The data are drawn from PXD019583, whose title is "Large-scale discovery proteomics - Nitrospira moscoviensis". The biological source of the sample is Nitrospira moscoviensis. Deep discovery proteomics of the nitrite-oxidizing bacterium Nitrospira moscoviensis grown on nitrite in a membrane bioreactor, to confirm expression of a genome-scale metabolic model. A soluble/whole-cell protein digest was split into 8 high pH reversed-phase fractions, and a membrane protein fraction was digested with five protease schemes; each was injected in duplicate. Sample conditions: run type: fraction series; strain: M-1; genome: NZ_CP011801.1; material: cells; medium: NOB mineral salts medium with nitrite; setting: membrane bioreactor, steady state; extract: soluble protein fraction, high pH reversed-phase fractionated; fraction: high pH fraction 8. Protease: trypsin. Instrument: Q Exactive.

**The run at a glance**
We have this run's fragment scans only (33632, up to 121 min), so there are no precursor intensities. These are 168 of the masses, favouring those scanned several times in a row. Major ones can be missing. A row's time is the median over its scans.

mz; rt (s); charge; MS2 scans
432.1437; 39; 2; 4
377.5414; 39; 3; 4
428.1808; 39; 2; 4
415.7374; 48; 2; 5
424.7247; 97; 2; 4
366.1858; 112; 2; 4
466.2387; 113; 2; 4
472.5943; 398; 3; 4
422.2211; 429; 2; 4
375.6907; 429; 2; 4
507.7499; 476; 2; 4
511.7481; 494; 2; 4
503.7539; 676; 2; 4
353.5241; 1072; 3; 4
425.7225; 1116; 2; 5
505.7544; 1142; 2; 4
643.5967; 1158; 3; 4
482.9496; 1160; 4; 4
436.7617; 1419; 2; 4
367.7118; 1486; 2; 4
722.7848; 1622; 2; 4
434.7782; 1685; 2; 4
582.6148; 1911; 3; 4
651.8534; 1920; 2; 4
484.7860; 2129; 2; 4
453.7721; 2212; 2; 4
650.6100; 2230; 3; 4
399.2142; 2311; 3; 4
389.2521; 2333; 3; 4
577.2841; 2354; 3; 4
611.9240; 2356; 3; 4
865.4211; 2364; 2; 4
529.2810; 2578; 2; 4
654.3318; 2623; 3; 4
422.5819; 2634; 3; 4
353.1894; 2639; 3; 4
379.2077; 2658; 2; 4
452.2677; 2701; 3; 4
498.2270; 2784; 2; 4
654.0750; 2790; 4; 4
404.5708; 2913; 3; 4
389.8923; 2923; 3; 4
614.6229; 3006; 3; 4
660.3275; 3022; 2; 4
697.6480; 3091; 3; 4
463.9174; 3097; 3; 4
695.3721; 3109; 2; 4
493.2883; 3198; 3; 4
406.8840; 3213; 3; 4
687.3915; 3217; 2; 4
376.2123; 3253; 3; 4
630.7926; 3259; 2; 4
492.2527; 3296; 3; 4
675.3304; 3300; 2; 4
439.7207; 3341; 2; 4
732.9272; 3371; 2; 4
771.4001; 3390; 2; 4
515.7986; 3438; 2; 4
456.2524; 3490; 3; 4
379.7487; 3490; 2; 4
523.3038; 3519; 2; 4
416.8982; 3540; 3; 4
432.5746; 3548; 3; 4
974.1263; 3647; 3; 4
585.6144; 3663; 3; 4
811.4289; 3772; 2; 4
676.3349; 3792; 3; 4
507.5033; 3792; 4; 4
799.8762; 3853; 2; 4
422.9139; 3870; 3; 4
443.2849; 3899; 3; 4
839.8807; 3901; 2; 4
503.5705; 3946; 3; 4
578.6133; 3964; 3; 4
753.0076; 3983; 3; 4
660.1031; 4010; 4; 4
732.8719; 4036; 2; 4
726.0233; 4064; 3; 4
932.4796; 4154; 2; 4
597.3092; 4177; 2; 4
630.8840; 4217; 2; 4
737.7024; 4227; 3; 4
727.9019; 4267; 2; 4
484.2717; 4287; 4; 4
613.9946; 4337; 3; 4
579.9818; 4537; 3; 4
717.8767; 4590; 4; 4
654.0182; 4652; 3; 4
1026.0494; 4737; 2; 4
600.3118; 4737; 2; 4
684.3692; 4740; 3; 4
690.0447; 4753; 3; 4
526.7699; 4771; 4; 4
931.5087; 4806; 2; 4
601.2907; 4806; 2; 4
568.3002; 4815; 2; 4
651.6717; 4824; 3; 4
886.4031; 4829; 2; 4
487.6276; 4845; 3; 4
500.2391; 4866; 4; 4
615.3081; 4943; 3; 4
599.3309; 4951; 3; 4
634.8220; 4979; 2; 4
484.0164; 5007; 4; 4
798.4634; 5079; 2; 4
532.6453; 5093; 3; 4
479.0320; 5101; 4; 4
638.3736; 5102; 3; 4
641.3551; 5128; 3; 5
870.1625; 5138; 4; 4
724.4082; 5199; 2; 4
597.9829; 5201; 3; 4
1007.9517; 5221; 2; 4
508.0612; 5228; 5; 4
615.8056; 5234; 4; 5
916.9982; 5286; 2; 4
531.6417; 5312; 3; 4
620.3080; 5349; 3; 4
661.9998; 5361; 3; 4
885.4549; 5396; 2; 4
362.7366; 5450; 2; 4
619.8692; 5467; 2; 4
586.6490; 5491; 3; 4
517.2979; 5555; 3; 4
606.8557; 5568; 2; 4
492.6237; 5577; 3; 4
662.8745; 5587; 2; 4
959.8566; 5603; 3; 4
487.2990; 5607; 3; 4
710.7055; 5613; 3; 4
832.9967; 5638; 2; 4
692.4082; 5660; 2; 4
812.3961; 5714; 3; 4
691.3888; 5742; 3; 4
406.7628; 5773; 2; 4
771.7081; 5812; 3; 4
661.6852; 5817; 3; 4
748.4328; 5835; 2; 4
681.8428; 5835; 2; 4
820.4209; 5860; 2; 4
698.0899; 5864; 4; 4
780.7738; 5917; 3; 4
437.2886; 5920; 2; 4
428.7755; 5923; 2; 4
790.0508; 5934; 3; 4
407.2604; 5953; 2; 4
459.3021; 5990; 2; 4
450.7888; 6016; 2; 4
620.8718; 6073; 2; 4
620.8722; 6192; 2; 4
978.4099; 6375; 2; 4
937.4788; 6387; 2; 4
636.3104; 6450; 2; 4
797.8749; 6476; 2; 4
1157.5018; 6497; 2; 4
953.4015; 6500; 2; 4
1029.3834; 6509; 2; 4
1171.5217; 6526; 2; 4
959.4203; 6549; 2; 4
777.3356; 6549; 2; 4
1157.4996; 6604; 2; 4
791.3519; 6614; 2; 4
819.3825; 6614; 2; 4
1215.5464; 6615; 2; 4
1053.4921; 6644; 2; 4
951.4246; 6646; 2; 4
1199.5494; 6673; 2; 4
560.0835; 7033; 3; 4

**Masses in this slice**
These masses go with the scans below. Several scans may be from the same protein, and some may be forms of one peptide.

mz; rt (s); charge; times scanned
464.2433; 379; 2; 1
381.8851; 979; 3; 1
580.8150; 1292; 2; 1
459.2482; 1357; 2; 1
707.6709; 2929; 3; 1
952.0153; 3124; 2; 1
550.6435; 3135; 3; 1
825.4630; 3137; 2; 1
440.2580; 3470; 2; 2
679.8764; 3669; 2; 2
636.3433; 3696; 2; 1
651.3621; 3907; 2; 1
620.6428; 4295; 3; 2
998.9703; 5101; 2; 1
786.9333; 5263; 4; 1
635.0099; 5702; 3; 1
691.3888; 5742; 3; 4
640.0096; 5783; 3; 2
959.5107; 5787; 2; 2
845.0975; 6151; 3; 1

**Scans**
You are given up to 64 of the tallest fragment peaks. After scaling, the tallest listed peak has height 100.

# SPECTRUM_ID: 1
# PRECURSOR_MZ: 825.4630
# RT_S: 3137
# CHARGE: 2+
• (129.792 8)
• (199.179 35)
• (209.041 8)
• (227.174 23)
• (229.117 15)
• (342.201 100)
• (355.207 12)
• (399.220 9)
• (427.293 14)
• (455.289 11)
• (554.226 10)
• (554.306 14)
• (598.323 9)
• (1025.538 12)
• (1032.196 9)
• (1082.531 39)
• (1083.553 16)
Best match: ILDLLGIDKDQAHAK
Confidence: almost certain
Peak assignments:
* 342.20 = b3
* 199.18 = a2
* 227.17 = b2
* 229.12 = internal LD
* 427.29 = a4
* 554.31 = y5
* 355.21 = y3
* 1025.54 = y9
* 455.29 = b4
* 598.32 = y11^2
* 399.22 = y7^2

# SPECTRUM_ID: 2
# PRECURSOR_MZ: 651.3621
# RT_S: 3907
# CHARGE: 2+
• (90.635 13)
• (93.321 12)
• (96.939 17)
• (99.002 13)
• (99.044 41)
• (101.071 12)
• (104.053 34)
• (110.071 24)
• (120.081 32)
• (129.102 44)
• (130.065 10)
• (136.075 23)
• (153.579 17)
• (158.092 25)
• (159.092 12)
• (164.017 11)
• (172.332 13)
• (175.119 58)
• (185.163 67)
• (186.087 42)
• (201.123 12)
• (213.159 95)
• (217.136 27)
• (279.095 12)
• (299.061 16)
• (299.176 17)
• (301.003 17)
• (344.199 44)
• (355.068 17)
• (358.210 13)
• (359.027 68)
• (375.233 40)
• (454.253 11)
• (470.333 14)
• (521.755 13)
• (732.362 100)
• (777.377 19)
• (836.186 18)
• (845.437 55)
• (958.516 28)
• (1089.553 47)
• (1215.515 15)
Best match: IVMLLGNADSIR
Confidence: almost certain
Peak assignments:
* 732.36 = y7
* 213.16 = b2
* 185.16 = a2
* 175.12 = y1
* 845.44 = y8
* 1089.55 = y10
* 344.20 = b3
* 186.09 = internal NA
* 375.23 = y3
* 104.05 = immonium M
* 958.52 = y9
* 158.09 = y1-NH3
* 358.21 = y3-NH3
* 201.12 = internal SI

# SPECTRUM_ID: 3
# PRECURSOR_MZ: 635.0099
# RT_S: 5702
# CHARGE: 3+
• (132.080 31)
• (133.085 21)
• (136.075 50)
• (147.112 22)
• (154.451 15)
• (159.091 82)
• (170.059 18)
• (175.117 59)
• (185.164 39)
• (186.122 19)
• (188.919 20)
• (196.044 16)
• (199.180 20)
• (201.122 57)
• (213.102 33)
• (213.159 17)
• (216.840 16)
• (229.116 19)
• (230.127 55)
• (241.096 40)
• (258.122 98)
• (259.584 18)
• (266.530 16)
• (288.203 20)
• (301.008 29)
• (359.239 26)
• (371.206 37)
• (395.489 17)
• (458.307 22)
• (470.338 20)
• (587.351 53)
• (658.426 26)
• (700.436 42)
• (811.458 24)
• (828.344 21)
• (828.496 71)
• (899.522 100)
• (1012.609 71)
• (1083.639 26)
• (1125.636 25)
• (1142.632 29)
Best match: no peptide assigned

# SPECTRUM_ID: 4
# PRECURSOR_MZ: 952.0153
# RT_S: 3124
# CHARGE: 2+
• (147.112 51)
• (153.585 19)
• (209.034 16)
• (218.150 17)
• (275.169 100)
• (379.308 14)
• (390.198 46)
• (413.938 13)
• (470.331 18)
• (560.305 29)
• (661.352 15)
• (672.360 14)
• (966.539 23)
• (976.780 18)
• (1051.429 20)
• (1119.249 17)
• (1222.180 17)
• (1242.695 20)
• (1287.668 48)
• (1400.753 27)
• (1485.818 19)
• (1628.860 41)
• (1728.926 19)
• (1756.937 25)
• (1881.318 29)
Best match: STAPTGRPVVYLTGIDGAK
Confidence: highly likely
Peak assignments:
* 275.17 = y3
* 147.11 = y1
* 390.20 = y4
* 1628.86 = b16
* 560.31 = y6
* 1400.75 = b14
* 1756.94 = b18
* 966.54 = b10
* 1242.70 = b12
* 1728.93 = a18
* 218.15 = y2
* 661.35 = y7
* 672.36 = b13^2

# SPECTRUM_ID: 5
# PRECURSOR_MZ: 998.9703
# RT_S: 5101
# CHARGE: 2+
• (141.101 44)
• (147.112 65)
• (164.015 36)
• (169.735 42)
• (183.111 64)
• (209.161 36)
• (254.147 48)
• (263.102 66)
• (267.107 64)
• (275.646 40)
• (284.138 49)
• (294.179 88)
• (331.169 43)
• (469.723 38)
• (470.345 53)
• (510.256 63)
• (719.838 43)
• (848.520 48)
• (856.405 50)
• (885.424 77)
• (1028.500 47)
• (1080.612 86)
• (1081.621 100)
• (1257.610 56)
Best match: FDMPLHEVTAFGAASEFK
Confidence: highly likely
Peak assignments:
* 294.18 = y2
* 263.10 = b2
* 147.11 = y1
* 510.26 = y4
* 856.41 = y8
* 1028.50 = y10

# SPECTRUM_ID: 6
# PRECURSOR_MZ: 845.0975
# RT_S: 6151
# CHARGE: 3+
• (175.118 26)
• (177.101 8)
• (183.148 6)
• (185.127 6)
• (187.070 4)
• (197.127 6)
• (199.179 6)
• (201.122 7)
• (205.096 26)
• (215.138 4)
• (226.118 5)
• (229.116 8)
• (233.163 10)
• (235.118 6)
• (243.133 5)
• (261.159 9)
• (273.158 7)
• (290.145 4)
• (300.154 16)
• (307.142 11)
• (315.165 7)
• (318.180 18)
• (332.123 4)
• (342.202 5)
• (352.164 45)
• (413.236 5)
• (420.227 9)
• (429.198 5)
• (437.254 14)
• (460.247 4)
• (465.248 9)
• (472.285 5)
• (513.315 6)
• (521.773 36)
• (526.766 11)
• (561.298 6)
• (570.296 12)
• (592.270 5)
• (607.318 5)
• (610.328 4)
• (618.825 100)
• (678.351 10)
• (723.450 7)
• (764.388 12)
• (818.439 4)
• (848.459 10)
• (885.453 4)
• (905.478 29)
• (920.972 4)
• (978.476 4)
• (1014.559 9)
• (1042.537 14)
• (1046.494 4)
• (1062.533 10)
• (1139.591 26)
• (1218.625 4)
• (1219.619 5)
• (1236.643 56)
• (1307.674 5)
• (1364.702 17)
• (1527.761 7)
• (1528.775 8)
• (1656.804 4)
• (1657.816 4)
Best match: FGFLLDALEYGAPPHGGIAFGLDR
Confidence: almost certain
Peak assignments:
* 618.83 = y12^2
* 1236.64 = y12
* 352.16 = b3
* 521.77 = y10^2
* 905.48 = y9
* 175.12 = y1
* 205.10 = b2
* 1139.59 = y11
* 318.18 = internal GFL
* 1364.70 = y14
* 300.15 = internal LDA
* 437.25 = a4
* 1042.54 = y10
* 570.30 = y11^2
* 764.39 = b7
* 678.35 = y6
* 233.16 = internal FL-CO
* 848.46 = y8
* 261.16 = internal FL
* 465.25 = b4
* 1528.78 = y15 13C
* 229.12 = internal LD
* 177.10 = a2
* 1527.76 = y15
* 561.30 = y11-H2O^2
* 235.12 = internal PH
* 185.13 = internal AL
* 226.12 = internal GAP
* 429.20 = internal DALE
* 243.13 = internal LE
* 607.32 = y5
* 1219.62 = y12-NH3
* 413.24 = internal LLDA
* 342.20 = internal LLD
* 1307.67 = y13
* 215.14 = internal LE-CO
* 1657.82 = y16 13C
* 1218.63 = y12-H2O
* 978.48 = y19^2
* 885.45 = y17^2
* 460.25 = y4
* 187.07 = internal DA
* 920.97 = y18^2
* 290.15 = y2
* 1656.80 = y16
Likely also present: SLNLTFPVLIDSWGK (2+, m/z 845.46): b2 201.12, b3 315.17, y5 592.27, y7 818.44, y9 1014.56

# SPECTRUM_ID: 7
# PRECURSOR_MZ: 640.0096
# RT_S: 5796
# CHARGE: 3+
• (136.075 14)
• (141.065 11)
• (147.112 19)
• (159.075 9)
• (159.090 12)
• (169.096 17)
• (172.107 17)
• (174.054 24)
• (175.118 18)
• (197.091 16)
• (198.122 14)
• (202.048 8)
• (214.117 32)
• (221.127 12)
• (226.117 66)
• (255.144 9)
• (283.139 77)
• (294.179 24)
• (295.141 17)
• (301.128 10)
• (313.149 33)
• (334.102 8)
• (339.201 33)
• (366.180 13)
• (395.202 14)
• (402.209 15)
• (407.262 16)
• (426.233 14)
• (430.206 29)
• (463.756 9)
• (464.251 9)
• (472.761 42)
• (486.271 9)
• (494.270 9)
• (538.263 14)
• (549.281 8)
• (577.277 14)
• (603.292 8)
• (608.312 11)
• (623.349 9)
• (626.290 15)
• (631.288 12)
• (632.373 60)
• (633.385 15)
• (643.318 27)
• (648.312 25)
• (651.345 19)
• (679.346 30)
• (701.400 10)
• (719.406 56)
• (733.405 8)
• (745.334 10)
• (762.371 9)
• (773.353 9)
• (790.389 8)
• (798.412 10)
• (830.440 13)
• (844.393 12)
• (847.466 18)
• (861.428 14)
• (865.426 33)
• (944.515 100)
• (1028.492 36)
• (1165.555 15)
Best match: VNPGQFFALPQSPQLFK
Confidence: almost certain
Peak assignments:
* 944.52 = y8
* 283.14 = internal PGQ
* 632.37 = y5
* 719.41 = y6
* 472.76 = y8^2
* 313.15 = internal PQS
* 339.20 = internal LPQ
* 214.12 = b2
* 430.21 = internal PGQF
* 643.32 = b6
* 648.31 = internal PGQFFA
* 294.18 = y2
* 147.11 = y1
* 651.35 = internal PQSPQL
* 847.47 = y7
* 295.14 = internal PQS-H2O
* 407.26 = y3
* 197.09 = b2-NH3
* 626.29 = b6-NH3
* 426.23 = internal LPQS
* 577.28 = internal PGQFF
* 538.26 = internal PQSPQ
* 861.43 = b8
* 366.18 = internal FFA
* 830.44 = y7-NH3
* 844.39 = b8-NH3
* 701.40 = y6-H2O
* 464.25 = y8-NH3^2
* 486.27 = internal PQLF
* 773.35 = b7-NH3
* 463.76 = y8-H2O^2
* 790.39 = b7

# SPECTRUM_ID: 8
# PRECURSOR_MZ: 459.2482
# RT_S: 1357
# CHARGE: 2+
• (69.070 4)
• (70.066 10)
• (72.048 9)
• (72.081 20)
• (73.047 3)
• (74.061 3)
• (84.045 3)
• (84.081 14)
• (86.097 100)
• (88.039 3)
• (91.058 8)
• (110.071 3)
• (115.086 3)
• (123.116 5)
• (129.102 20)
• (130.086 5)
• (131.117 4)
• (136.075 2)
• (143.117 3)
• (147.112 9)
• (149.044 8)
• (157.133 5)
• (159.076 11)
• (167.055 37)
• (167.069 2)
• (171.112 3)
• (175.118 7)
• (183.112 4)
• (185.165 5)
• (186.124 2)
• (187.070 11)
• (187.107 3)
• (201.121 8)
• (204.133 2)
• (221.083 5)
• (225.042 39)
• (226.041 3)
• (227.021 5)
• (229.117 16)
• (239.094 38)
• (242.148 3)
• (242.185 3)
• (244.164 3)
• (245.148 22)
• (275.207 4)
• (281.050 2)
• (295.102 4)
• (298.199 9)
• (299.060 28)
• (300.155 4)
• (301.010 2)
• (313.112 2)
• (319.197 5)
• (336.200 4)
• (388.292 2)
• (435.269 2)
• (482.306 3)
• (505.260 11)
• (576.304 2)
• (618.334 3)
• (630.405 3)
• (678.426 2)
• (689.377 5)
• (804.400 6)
Best match: IDALGETAK
Confidence: almost certain
Peak assignments:
* 86.10 = immonium L/I
* 129.10 = y1-H2O
* 229.12 = b2
* 84.08 = immonium K-NH3
* 505.26 = y5
* 147.11 = y1
* 201.12 = a2
* 804.40 = y8
* 689.38 = y7
* 130.09 = y1-NH3
* 319.20 = y3
* 300.16 = b3
* 88.04 = immonium D
* 74.06 = immonium T
* 618.33 = y6
* 84.05 = immonium E-H2O
* 242.15 = internal ALG

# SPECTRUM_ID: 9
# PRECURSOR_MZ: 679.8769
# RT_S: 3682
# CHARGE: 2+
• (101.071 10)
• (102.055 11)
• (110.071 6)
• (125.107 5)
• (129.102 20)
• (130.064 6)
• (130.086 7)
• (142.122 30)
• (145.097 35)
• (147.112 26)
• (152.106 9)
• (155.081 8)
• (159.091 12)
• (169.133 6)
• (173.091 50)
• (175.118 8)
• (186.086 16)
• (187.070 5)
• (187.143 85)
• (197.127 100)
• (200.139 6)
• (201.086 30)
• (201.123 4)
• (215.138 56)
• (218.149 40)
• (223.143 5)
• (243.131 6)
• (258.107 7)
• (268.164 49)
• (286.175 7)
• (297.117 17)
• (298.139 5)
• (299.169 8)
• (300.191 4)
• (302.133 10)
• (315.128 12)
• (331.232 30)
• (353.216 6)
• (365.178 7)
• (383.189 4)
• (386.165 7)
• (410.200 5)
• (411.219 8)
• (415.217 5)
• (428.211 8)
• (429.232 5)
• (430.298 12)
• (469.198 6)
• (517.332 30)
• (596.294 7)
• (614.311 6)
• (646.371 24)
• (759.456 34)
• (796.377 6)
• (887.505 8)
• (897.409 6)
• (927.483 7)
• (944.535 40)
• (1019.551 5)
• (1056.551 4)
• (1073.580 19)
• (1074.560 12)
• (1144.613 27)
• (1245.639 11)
Best match: ITAEGQLESVIAK
Confidence: almost certain
Peak assignments:
* 197.13 = b2-H2O
* 187.14 = a2
* 215.14 = b2
* 173.09 = internal TA
* 268.16 = b3-H2O
* 944.54 = y9
* 218.15 = y2
* 145.10 = internal TA-CO
* 759.46 = y7
* 201.09 = internal AE
* 331.23 = y3
* 517.33 = y5
* 1144.61 = y11
* 147.11 = y1
* 646.37 = y6
* 129.10 = y1-H2O
* 1073.58 = y10
* 297.12 = internal EGQ-H2O
* 186.09 = internal GQ
* 315.13 = internal EGQ
* 430.30 = y4
* 102.06 = immonium E
* 101.07 = immonium Q
* 302.13 = internal TAE
* 155.08 = internal TA-H2O
* 299.17 = internal GQL
* 428.21 = internal EGQL
* 130.09 = y1-NH3
* 258.11 = internal AEG
* 386.17 = internal AEGQ
* 286.18 = b3
* 200.14 = y2-H2O
* 243.13 = internal LE
* 429.23 = internal LESV
* 415.22 = b4
* 187.07 = internal EG
* 201.12 = y2-NH3
* 300.19 = internal SVI
* 1056.55 = y10-NH3

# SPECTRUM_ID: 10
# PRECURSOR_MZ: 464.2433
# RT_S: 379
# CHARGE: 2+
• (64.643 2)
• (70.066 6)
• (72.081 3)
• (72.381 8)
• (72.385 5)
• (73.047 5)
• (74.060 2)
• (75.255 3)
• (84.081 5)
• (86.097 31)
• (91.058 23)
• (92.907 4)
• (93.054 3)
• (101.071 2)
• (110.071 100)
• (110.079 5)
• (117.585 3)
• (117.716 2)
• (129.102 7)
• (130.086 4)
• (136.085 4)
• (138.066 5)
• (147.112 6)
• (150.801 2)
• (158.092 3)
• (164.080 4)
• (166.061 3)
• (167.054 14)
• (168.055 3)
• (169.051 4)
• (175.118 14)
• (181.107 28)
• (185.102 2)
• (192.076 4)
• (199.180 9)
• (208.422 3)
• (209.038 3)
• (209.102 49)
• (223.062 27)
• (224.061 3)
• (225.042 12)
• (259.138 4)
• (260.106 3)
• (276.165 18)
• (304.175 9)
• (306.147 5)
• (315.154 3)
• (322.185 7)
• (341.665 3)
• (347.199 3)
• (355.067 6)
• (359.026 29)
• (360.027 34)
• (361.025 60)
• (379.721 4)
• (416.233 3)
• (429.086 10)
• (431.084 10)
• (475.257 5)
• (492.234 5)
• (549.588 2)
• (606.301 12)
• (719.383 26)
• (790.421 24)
Best match: HAIMQATR
Confidence: almost certain
Peak assignments:
* 110.07 = immonium H
* 209.10 = b2
* 86.10 = immonium L/I
* 181.11 = a2
* 719.38 = y6
* 790.42 = y7
* 276.17 = y2
* 175.12 = y1
* 606.30 = y5
* 304.18 = b3-H2O
* 322.19 = b3
* 475.26 = y4
* 259.14 = y2-NH3
* 347.20 = y3
* 260.11 = internal MQ
* 158.09 = y1-NH3
* 101.07 = immonium Q
* 74.06 = immonium T

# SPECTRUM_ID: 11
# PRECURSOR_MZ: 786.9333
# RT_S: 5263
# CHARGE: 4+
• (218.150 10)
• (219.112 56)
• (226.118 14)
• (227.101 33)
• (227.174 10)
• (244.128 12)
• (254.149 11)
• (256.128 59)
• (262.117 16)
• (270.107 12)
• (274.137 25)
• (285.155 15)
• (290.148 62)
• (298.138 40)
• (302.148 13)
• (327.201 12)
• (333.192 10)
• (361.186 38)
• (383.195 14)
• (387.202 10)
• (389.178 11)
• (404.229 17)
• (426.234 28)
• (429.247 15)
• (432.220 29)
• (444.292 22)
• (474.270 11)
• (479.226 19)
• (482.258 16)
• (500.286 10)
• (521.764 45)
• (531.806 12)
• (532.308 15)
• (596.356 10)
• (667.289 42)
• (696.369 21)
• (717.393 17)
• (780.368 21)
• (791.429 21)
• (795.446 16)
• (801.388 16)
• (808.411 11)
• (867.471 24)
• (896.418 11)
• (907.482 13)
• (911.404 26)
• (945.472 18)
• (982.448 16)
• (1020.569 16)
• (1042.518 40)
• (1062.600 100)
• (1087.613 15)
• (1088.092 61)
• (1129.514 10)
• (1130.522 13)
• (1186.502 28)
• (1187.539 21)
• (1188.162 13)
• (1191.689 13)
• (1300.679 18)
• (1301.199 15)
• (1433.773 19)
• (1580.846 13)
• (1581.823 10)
Best match: AFAAALPEAKPGDLVLFGADKPAVVHDVLGR
Confidence: highly likely
Peak assignments:
* 1062.60 = y10
* 290.15 = b3
* 1088.09 = y21^2
* 219.11 = b2
* 298.14 = internal PEA
* 361.19 = b4
* 432.22 = b5
* 426.23 = internal PEAK
* 867.47 = y25^3
* 444.29 = y4
* 696.37 = y6
* 1433.77 = y14
* 404.23 = a5
* 717.39 = y14^2
* 795.45 = y7
* 482.26 = internal PGDLV
* 532.31 = y10^2 13C
* 1580.85 = y15
* 531.81 = y10^2
* 270.11 = internal PGD
* 327.20 = internal AAAL
* 474.27 = y9-H2O^2
* 333.19 = a4
Likely also present: TTALGFAMIGMSGMGK (2+, m/z 786.88): b3 274.14, y5 479.23, y7 667.29, y8 780.37, y9 911.40, y10 982.45, y11 1129.51

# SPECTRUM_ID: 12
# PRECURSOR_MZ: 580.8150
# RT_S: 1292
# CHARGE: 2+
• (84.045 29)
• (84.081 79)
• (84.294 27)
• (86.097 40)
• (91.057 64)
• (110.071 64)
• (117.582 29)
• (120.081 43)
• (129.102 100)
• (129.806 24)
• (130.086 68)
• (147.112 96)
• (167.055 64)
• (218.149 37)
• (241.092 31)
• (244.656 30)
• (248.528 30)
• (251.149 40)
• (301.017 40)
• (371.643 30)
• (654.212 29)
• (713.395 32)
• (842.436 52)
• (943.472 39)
Best match: SRIDALGETAK
Confidence: highly likely
Peak assignments:
* 129.10 = y1-H2O
* 147.11 = y1
* 84.08 = immonium K-NH3
* 130.09 = y1-NH3
* 842.44 = b8
* 86.10 = immonium L/I
* 943.47 = b9
* 218.15 = y2
* 713.40 = b7
* 84.05 = immonium E-H2O

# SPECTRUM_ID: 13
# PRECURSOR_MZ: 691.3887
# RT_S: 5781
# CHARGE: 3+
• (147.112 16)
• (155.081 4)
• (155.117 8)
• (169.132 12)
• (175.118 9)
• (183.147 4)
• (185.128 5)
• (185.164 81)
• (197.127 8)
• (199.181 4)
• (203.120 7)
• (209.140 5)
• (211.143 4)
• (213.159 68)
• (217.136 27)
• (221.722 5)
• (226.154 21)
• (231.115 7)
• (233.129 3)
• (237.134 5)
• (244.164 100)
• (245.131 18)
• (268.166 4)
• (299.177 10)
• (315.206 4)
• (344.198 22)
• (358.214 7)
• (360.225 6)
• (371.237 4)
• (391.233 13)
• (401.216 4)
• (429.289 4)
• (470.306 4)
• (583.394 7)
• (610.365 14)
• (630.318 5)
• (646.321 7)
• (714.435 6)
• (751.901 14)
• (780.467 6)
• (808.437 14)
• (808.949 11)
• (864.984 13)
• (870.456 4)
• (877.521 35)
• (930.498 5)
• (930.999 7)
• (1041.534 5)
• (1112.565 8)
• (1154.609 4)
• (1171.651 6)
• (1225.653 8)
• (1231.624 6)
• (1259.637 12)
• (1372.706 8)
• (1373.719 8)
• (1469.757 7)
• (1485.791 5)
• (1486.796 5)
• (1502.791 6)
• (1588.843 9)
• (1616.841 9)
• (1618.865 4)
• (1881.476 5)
Relative to scan 2, the neutral mass is about 770.43 Da heavier. The peaks in common include scan 2's b2 and b3. Shifted by that mass: scan 2's y7 to 1502.79 (y14 here).
Best match: IVMLLGNADSIRDVIAFPK
Confidence: highly likely
Peak assignments:
* 244.16 = y2
* 185.16 = a2
* 213.16 = b2
* 217.14 = internal ML-CO
* 344.20 = b3
* 226.15 = y2-H2O
* 245.13 = internal ML
* 147.11 = y1
* 808.44 = y15^2
* 751.90 = y14^2
* 391.23 = y3
* 864.98 = y16^2
* 358.21 = internal MLL
* 203.12 = internal VM-CO
* 931.00 = y17^2 13C
* 231.12 = internal VM
* 1502.79 = y14
* 185.13 = internal IA
* 930.50 = y17^2

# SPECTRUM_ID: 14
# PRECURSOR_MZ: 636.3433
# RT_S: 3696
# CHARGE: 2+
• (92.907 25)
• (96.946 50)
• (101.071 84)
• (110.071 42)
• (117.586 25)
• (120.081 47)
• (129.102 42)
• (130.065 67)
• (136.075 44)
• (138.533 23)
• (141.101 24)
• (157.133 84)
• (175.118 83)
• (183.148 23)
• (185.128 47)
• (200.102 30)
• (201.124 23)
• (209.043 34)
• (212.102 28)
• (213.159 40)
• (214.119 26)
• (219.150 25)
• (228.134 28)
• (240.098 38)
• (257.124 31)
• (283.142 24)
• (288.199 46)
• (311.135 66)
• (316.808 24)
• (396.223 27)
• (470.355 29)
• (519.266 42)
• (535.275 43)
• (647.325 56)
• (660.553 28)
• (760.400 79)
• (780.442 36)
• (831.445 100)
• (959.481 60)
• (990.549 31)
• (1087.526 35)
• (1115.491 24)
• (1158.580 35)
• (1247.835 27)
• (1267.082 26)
Best match: no peptide assigned

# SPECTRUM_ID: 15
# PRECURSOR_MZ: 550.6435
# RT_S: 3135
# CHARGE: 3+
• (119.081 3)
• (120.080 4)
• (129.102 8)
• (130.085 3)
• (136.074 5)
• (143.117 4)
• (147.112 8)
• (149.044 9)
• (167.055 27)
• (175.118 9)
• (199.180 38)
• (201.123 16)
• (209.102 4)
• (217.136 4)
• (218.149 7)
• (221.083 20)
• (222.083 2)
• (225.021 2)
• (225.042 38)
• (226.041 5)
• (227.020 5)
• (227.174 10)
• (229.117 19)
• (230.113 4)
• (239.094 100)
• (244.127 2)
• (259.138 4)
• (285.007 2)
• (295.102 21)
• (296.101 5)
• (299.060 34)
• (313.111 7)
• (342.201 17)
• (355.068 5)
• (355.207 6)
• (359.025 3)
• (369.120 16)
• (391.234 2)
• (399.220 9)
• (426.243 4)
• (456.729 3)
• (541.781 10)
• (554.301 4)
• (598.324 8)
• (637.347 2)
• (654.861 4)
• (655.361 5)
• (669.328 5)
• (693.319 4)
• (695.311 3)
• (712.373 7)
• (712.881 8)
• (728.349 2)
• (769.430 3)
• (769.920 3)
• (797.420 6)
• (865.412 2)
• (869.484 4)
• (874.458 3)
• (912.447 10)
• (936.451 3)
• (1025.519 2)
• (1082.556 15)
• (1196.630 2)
Same neutral mass as scan 1, in a different charge state and at about the same time. Recurring here: that scan's b2, b3, y3, y5, y7^2 and y11^2.
Best match: ILDLLGIDKDQAHAK
Confidence: almost certain
Peak assignments:
* 199.18 = a2
* 342.20 = b3
* 201.12 = y2-NH3
* 1082.56 = y10
* 912.45 = y8
* 541.78 = y10^2
* 227.17 = b2
* 399.22 = y7^2
* 147.11 = y1
* 598.32 = y11^2
* 712.88 = y13^2 13C
* 129.10 = y1-H2O
* 218.15 = y2
* 712.37 = y13^2
* 797.42 = y7
* 355.21 = y3
* 655.36 = y12^2 13C
* 669.33 = y6
* 554.30 = y5
* 654.86 = y12^2
* 426.24 = y4
* 130.09 = y1-NH3
* 456.73 = y8^2

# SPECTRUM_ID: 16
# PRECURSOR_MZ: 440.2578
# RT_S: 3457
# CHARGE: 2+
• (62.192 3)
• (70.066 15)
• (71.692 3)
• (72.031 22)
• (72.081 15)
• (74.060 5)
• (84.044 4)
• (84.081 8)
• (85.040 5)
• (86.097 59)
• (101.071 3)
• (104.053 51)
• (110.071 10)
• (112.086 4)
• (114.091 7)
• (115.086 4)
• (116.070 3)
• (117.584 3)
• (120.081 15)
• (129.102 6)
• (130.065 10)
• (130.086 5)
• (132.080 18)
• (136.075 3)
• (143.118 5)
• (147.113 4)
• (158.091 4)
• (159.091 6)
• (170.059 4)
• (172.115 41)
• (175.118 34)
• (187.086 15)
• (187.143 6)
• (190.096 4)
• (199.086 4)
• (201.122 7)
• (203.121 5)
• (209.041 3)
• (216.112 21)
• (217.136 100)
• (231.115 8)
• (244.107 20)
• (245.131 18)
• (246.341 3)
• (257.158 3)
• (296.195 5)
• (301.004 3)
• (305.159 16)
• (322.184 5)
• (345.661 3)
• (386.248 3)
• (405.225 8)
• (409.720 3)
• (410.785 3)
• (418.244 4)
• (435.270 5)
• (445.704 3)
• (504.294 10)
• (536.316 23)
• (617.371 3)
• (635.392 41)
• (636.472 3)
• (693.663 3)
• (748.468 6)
Best match: MIVTIFR
Confidence: almost certain
Peak assignments:
* 217.14 = a2
* 86.10 = immonium L/I
* 104.05 = immonium M
* 175.12 = y1
* 536.32 = y4
* 245.13 = b2
* 305.16 = y2-NH3
* 72.08 = immonium V
* 120.08 = immonium F
* 201.12 = internal VT
* 748.47 = y6
* 322.18 = y2
* 74.06 = immonium T
* 435.27 = y3
* 112.09 = immonium R-NH3
* 158.09 = y1-NH3
* 418.24 = y3-NH3
* 617.37 = y5-H2O

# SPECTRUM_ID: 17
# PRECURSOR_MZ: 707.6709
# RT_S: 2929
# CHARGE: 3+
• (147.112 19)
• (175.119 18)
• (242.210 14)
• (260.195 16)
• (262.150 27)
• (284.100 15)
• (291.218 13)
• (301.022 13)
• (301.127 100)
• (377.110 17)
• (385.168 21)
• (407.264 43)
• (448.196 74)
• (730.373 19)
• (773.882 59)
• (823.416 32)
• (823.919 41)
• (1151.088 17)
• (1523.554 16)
Best match: SEC(cam)VVSVTGQVMARPEESR
Confidence: highly likely
Peak assignments:
* 773.88 = y14^2
* 823.92 = y15^2 13C
* 823.42 = y15^2
* 262.15 = y2
* 730.37 = y13^2
* 175.12 = y1
* 377.11 = b3

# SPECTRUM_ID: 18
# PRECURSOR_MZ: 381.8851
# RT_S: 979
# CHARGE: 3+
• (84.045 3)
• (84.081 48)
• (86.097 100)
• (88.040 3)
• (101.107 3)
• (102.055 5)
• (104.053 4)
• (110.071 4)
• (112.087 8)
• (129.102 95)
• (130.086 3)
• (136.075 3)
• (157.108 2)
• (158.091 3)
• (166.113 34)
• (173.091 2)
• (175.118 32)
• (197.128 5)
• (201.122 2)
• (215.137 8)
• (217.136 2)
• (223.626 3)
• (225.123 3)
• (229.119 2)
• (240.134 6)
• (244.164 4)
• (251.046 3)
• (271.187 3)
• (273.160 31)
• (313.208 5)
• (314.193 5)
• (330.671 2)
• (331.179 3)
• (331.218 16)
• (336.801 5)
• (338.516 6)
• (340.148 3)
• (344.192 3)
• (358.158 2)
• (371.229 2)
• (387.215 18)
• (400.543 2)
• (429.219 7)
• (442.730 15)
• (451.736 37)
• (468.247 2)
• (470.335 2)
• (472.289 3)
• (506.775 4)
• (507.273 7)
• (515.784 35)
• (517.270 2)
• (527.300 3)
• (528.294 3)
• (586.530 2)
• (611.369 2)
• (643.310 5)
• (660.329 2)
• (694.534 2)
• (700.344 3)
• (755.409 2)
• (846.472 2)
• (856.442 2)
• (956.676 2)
Best match: IKELDVDRR
Confidence: almost certain
Peak assignments:
* 86.10 = immonium L/I
* 84.08 = immonium K-NH3
* 451.74 = y7^2
* 515.78 = y8^2
* 166.11 = y2^2
* 175.12 = y1
* 273.16 = y4^2
* 387.22 = y6^2
* 331.22 = y2
* 442.73 = y7-H2O^2
* 112.09 = immonium R-NH3
* 429.22 = y3-NH3
* 507.27 = y8-NH3^2
* 314.19 = y2-NH3
* 313.21 = y2-H2O
* 102.06 = immonium E
* 643.31 = y5-NH3
* 506.78 = y8-H2O^2
* 340.15 = internal ELD-H2O
* 101.11 = immonium K
* 84.05 = immonium E-H2O
* 223.63 = y3^2
* 344.19 = y8^3
* 88.04 = immonium D
* 527.30 = y4-H2O
* 158.09 = y1-NH3
* 330.67 = y5^2
* 371.23 = b3
* 201.12 = internal LD-CO
* 157.11 = y1-H2O
* 358.16 = internal ELD
* 755.41 = y6-H2O
* 229.12 = internal LD

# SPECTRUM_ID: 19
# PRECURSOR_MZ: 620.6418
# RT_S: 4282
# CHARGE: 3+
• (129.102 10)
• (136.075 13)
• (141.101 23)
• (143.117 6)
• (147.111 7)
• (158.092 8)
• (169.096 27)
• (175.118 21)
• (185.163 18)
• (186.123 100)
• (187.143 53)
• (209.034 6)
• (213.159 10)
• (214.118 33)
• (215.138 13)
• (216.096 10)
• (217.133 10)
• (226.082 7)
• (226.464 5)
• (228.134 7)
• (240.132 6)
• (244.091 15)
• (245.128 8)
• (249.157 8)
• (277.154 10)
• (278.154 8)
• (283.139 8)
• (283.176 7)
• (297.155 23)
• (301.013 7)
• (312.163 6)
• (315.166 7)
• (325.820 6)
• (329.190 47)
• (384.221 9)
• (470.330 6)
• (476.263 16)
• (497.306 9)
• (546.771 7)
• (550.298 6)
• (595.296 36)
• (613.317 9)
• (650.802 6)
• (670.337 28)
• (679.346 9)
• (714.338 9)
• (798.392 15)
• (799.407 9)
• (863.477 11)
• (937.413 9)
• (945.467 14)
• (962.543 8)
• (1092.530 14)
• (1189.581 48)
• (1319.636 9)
Best match: NVTINEPFFQGHFPGR
Confidence: almost certain
Peak assignments:
* 186.12 = a2
* 187.14 = internal TI-CO
* 1189.58 = y10
* 329.19 = y3
* 595.30 = y10^2
* 214.12 = b2
* 670.34 = y6
* 297.16 = b3-H2O
* 175.12 = y1
* 476.26 = y4
* 798.39 = y7
* 244.09 = internal NE
* 1092.53 = y9
* 945.47 = y8
* 215.14 = internal TI
* 216.10 = internal NE-CO
* 217.13 = internal PF-CO
* 613.32 = y5
* 245.13 = internal PF
* 158.09 = y1-NH3
* 546.77 = y9^2
* 226.08 = internal NE-H2O
* 228.13 = internal IN
* 315.17 = b3
* 650.80 = y11-H2O^2
* 312.16 = y3-NH3

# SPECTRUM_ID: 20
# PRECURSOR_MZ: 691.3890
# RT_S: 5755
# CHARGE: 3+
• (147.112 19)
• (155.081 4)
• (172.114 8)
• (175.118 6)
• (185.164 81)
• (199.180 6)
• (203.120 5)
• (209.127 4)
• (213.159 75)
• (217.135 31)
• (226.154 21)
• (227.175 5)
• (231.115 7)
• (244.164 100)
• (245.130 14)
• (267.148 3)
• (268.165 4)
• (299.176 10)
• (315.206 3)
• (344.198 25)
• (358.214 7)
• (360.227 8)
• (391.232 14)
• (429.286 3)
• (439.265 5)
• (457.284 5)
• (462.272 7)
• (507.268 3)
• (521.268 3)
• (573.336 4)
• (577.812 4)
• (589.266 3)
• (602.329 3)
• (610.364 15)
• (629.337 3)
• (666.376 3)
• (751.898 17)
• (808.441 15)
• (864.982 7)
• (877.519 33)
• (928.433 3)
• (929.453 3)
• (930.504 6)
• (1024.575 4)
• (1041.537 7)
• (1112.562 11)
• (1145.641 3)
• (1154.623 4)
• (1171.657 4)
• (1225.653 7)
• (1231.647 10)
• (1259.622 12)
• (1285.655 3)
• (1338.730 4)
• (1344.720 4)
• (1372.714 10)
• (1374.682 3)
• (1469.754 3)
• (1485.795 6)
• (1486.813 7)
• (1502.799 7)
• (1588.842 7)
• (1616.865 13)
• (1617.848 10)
The same precursor as scan 13 and at about the same time. The peaks in common include that scan's y1, y2, y3, y14, y14^2, y15^2, y16^2 and y17^2.
Best match: IVMLLGNADSIRDVIAFPK
Confidence: almost certain
Peak assignments:
* 244.16 = y2
* 185.16 = a2
* 213.16 = b2
* 217.14 = internal ML-CO
* 344.20 = b3
* 226.15 = y2-H2O
* 147.11 = y1
* 751.90 = y14^2
* 808.44 = y15^2
* 391.23 = y3
* 245.13 = internal ML
* 231.12 = internal VM
* 358.21 = internal MLL
* 462.27 = y4
* 1502.80 = y14
* 864.98 = y16^2
* 930.50 = y17^2
* 199.18 = internal LL-CO
* 457.28 = b4
* 203.12 = internal VM-CO
* 227.18 = internal LL
* 573.34 = y10^2
* 429.29 = a4

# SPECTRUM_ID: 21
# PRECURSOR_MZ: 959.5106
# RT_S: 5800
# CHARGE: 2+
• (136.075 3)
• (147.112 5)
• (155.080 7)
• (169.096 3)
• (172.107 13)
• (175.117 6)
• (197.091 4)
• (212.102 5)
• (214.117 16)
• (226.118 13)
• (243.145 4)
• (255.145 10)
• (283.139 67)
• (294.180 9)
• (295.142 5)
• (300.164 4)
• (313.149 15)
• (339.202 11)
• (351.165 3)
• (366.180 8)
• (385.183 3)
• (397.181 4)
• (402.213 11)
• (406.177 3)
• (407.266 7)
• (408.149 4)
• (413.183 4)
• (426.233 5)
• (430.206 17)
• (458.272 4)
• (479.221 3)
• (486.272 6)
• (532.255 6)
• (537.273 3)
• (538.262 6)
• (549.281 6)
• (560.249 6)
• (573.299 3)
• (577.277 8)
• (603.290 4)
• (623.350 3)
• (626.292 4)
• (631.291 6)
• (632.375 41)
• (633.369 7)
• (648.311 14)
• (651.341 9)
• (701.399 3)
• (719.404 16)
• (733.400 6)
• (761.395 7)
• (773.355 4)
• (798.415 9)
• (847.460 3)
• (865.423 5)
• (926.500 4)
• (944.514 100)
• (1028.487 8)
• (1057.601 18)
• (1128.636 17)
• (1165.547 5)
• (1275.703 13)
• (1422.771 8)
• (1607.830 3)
Same neutral mass as scan 7, at another charge and at about the same time. Shared peaks include that scan's b2, y1, y2, y3, y5, y6, y7 and y8.
Best match: VNPGQFFALPQSPQLFK
Confidence: almost certain
Peak assignments:
* 944.51 = y8
* 283.14 = internal PGQ
* 632.38 = y5
* 1057.60 = y9
* 1128.64 = y10
* 430.21 = internal PGQF
* 214.12 = b2
* 719.40 = y6
* 313.15 = internal PQS
* 648.31 = internal PGQFFA
* 1275.70 = y11
* 226.12 = internal PQ
* 339.20 = internal LPQ
* 651.34 = internal PQSPQL
* 294.18 = y2
* 366.18 = internal FFA
* 1422.77 = y12
* 577.28 = internal PGQFF
* 155.08 = internal PG
* 407.27 = y3
* 538.26 = internal PQSPQ
* 147.11 = y1
* 426.23 = internal LPQS
* 295.14 = internal FF
* 212.10 = internal NP
* 197.09 = b2-NH3
* 397.18 = internal NPGQ
* 926.50 = y8-H2O
* 626.29 = b6-NH3
* 773.36 = b7-NH3
* 847.46 = y7
* 479.22 = b5-NH3
* 701.40 = y6-H2O
* 351.17 = b4-NH3

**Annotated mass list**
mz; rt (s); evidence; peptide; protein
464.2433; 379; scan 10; HAIMQATR; aspS
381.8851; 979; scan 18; IKELDVDRR; fabZ
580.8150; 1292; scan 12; SRIDALGETAK; aspS
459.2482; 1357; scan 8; IDALGETAK; aspS
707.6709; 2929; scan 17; SEC(cam)VVSVTGQVMARPEESR; aspS
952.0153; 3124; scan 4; STAPTGRPVVYLTGIDGAK; fabZ
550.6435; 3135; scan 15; ILDLLGIDKDQAHAK; aspS
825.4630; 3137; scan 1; ILDLLGIDKDQAHAK; aspS
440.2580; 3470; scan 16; MIVTIFR; aspS
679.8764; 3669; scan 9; ITAEGQLESVIAK; aspS
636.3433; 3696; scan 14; unknown; -
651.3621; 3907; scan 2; IVMLLGNADSIR; aspS
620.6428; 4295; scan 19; NVTINEPFFQGHFPGR; fabZ
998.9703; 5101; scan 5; FDMPLHEVTAFGAASEFK; aspS
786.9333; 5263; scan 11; AFAAALPEAKPGDLVLFGADKPAVVHDVLGR; aspS
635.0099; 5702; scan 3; unknown; -
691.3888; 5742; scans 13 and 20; IVMLLGNADSIRDVIAFPK; aspS
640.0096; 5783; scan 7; VNPGQFFALPQSPQLFK; aspS
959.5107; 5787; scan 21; VNPGQFFALPQSPQLFK; aspS
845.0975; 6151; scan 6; FGFLLDALEYGAPPHGGIAFGLDR; aspS

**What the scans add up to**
- Scans 1, 2, 5, 6, 7, 8, 9, 10, 11, 12, 13, 15, 16, 17, 20 and 21: 13 peptides of Aspartate--tRNA(Asp/Asn) ligase (aspS, A0A0K2GA72). These scans cover residues 68-86, 147-154, 187-203, 256-262, 294-311, 337-347, 359-371, 377-407 and 499-556 of its 587 residues.
- Scans 4, 18 and 19: 3 peptides of 3-hydroxyacyl-[acyl-carrier-protein] dehydratase FabZ (fabZ, A0A0K2GGH0). These scans cover residues 22-30, 36-51 and 74-92 of its 144 residues.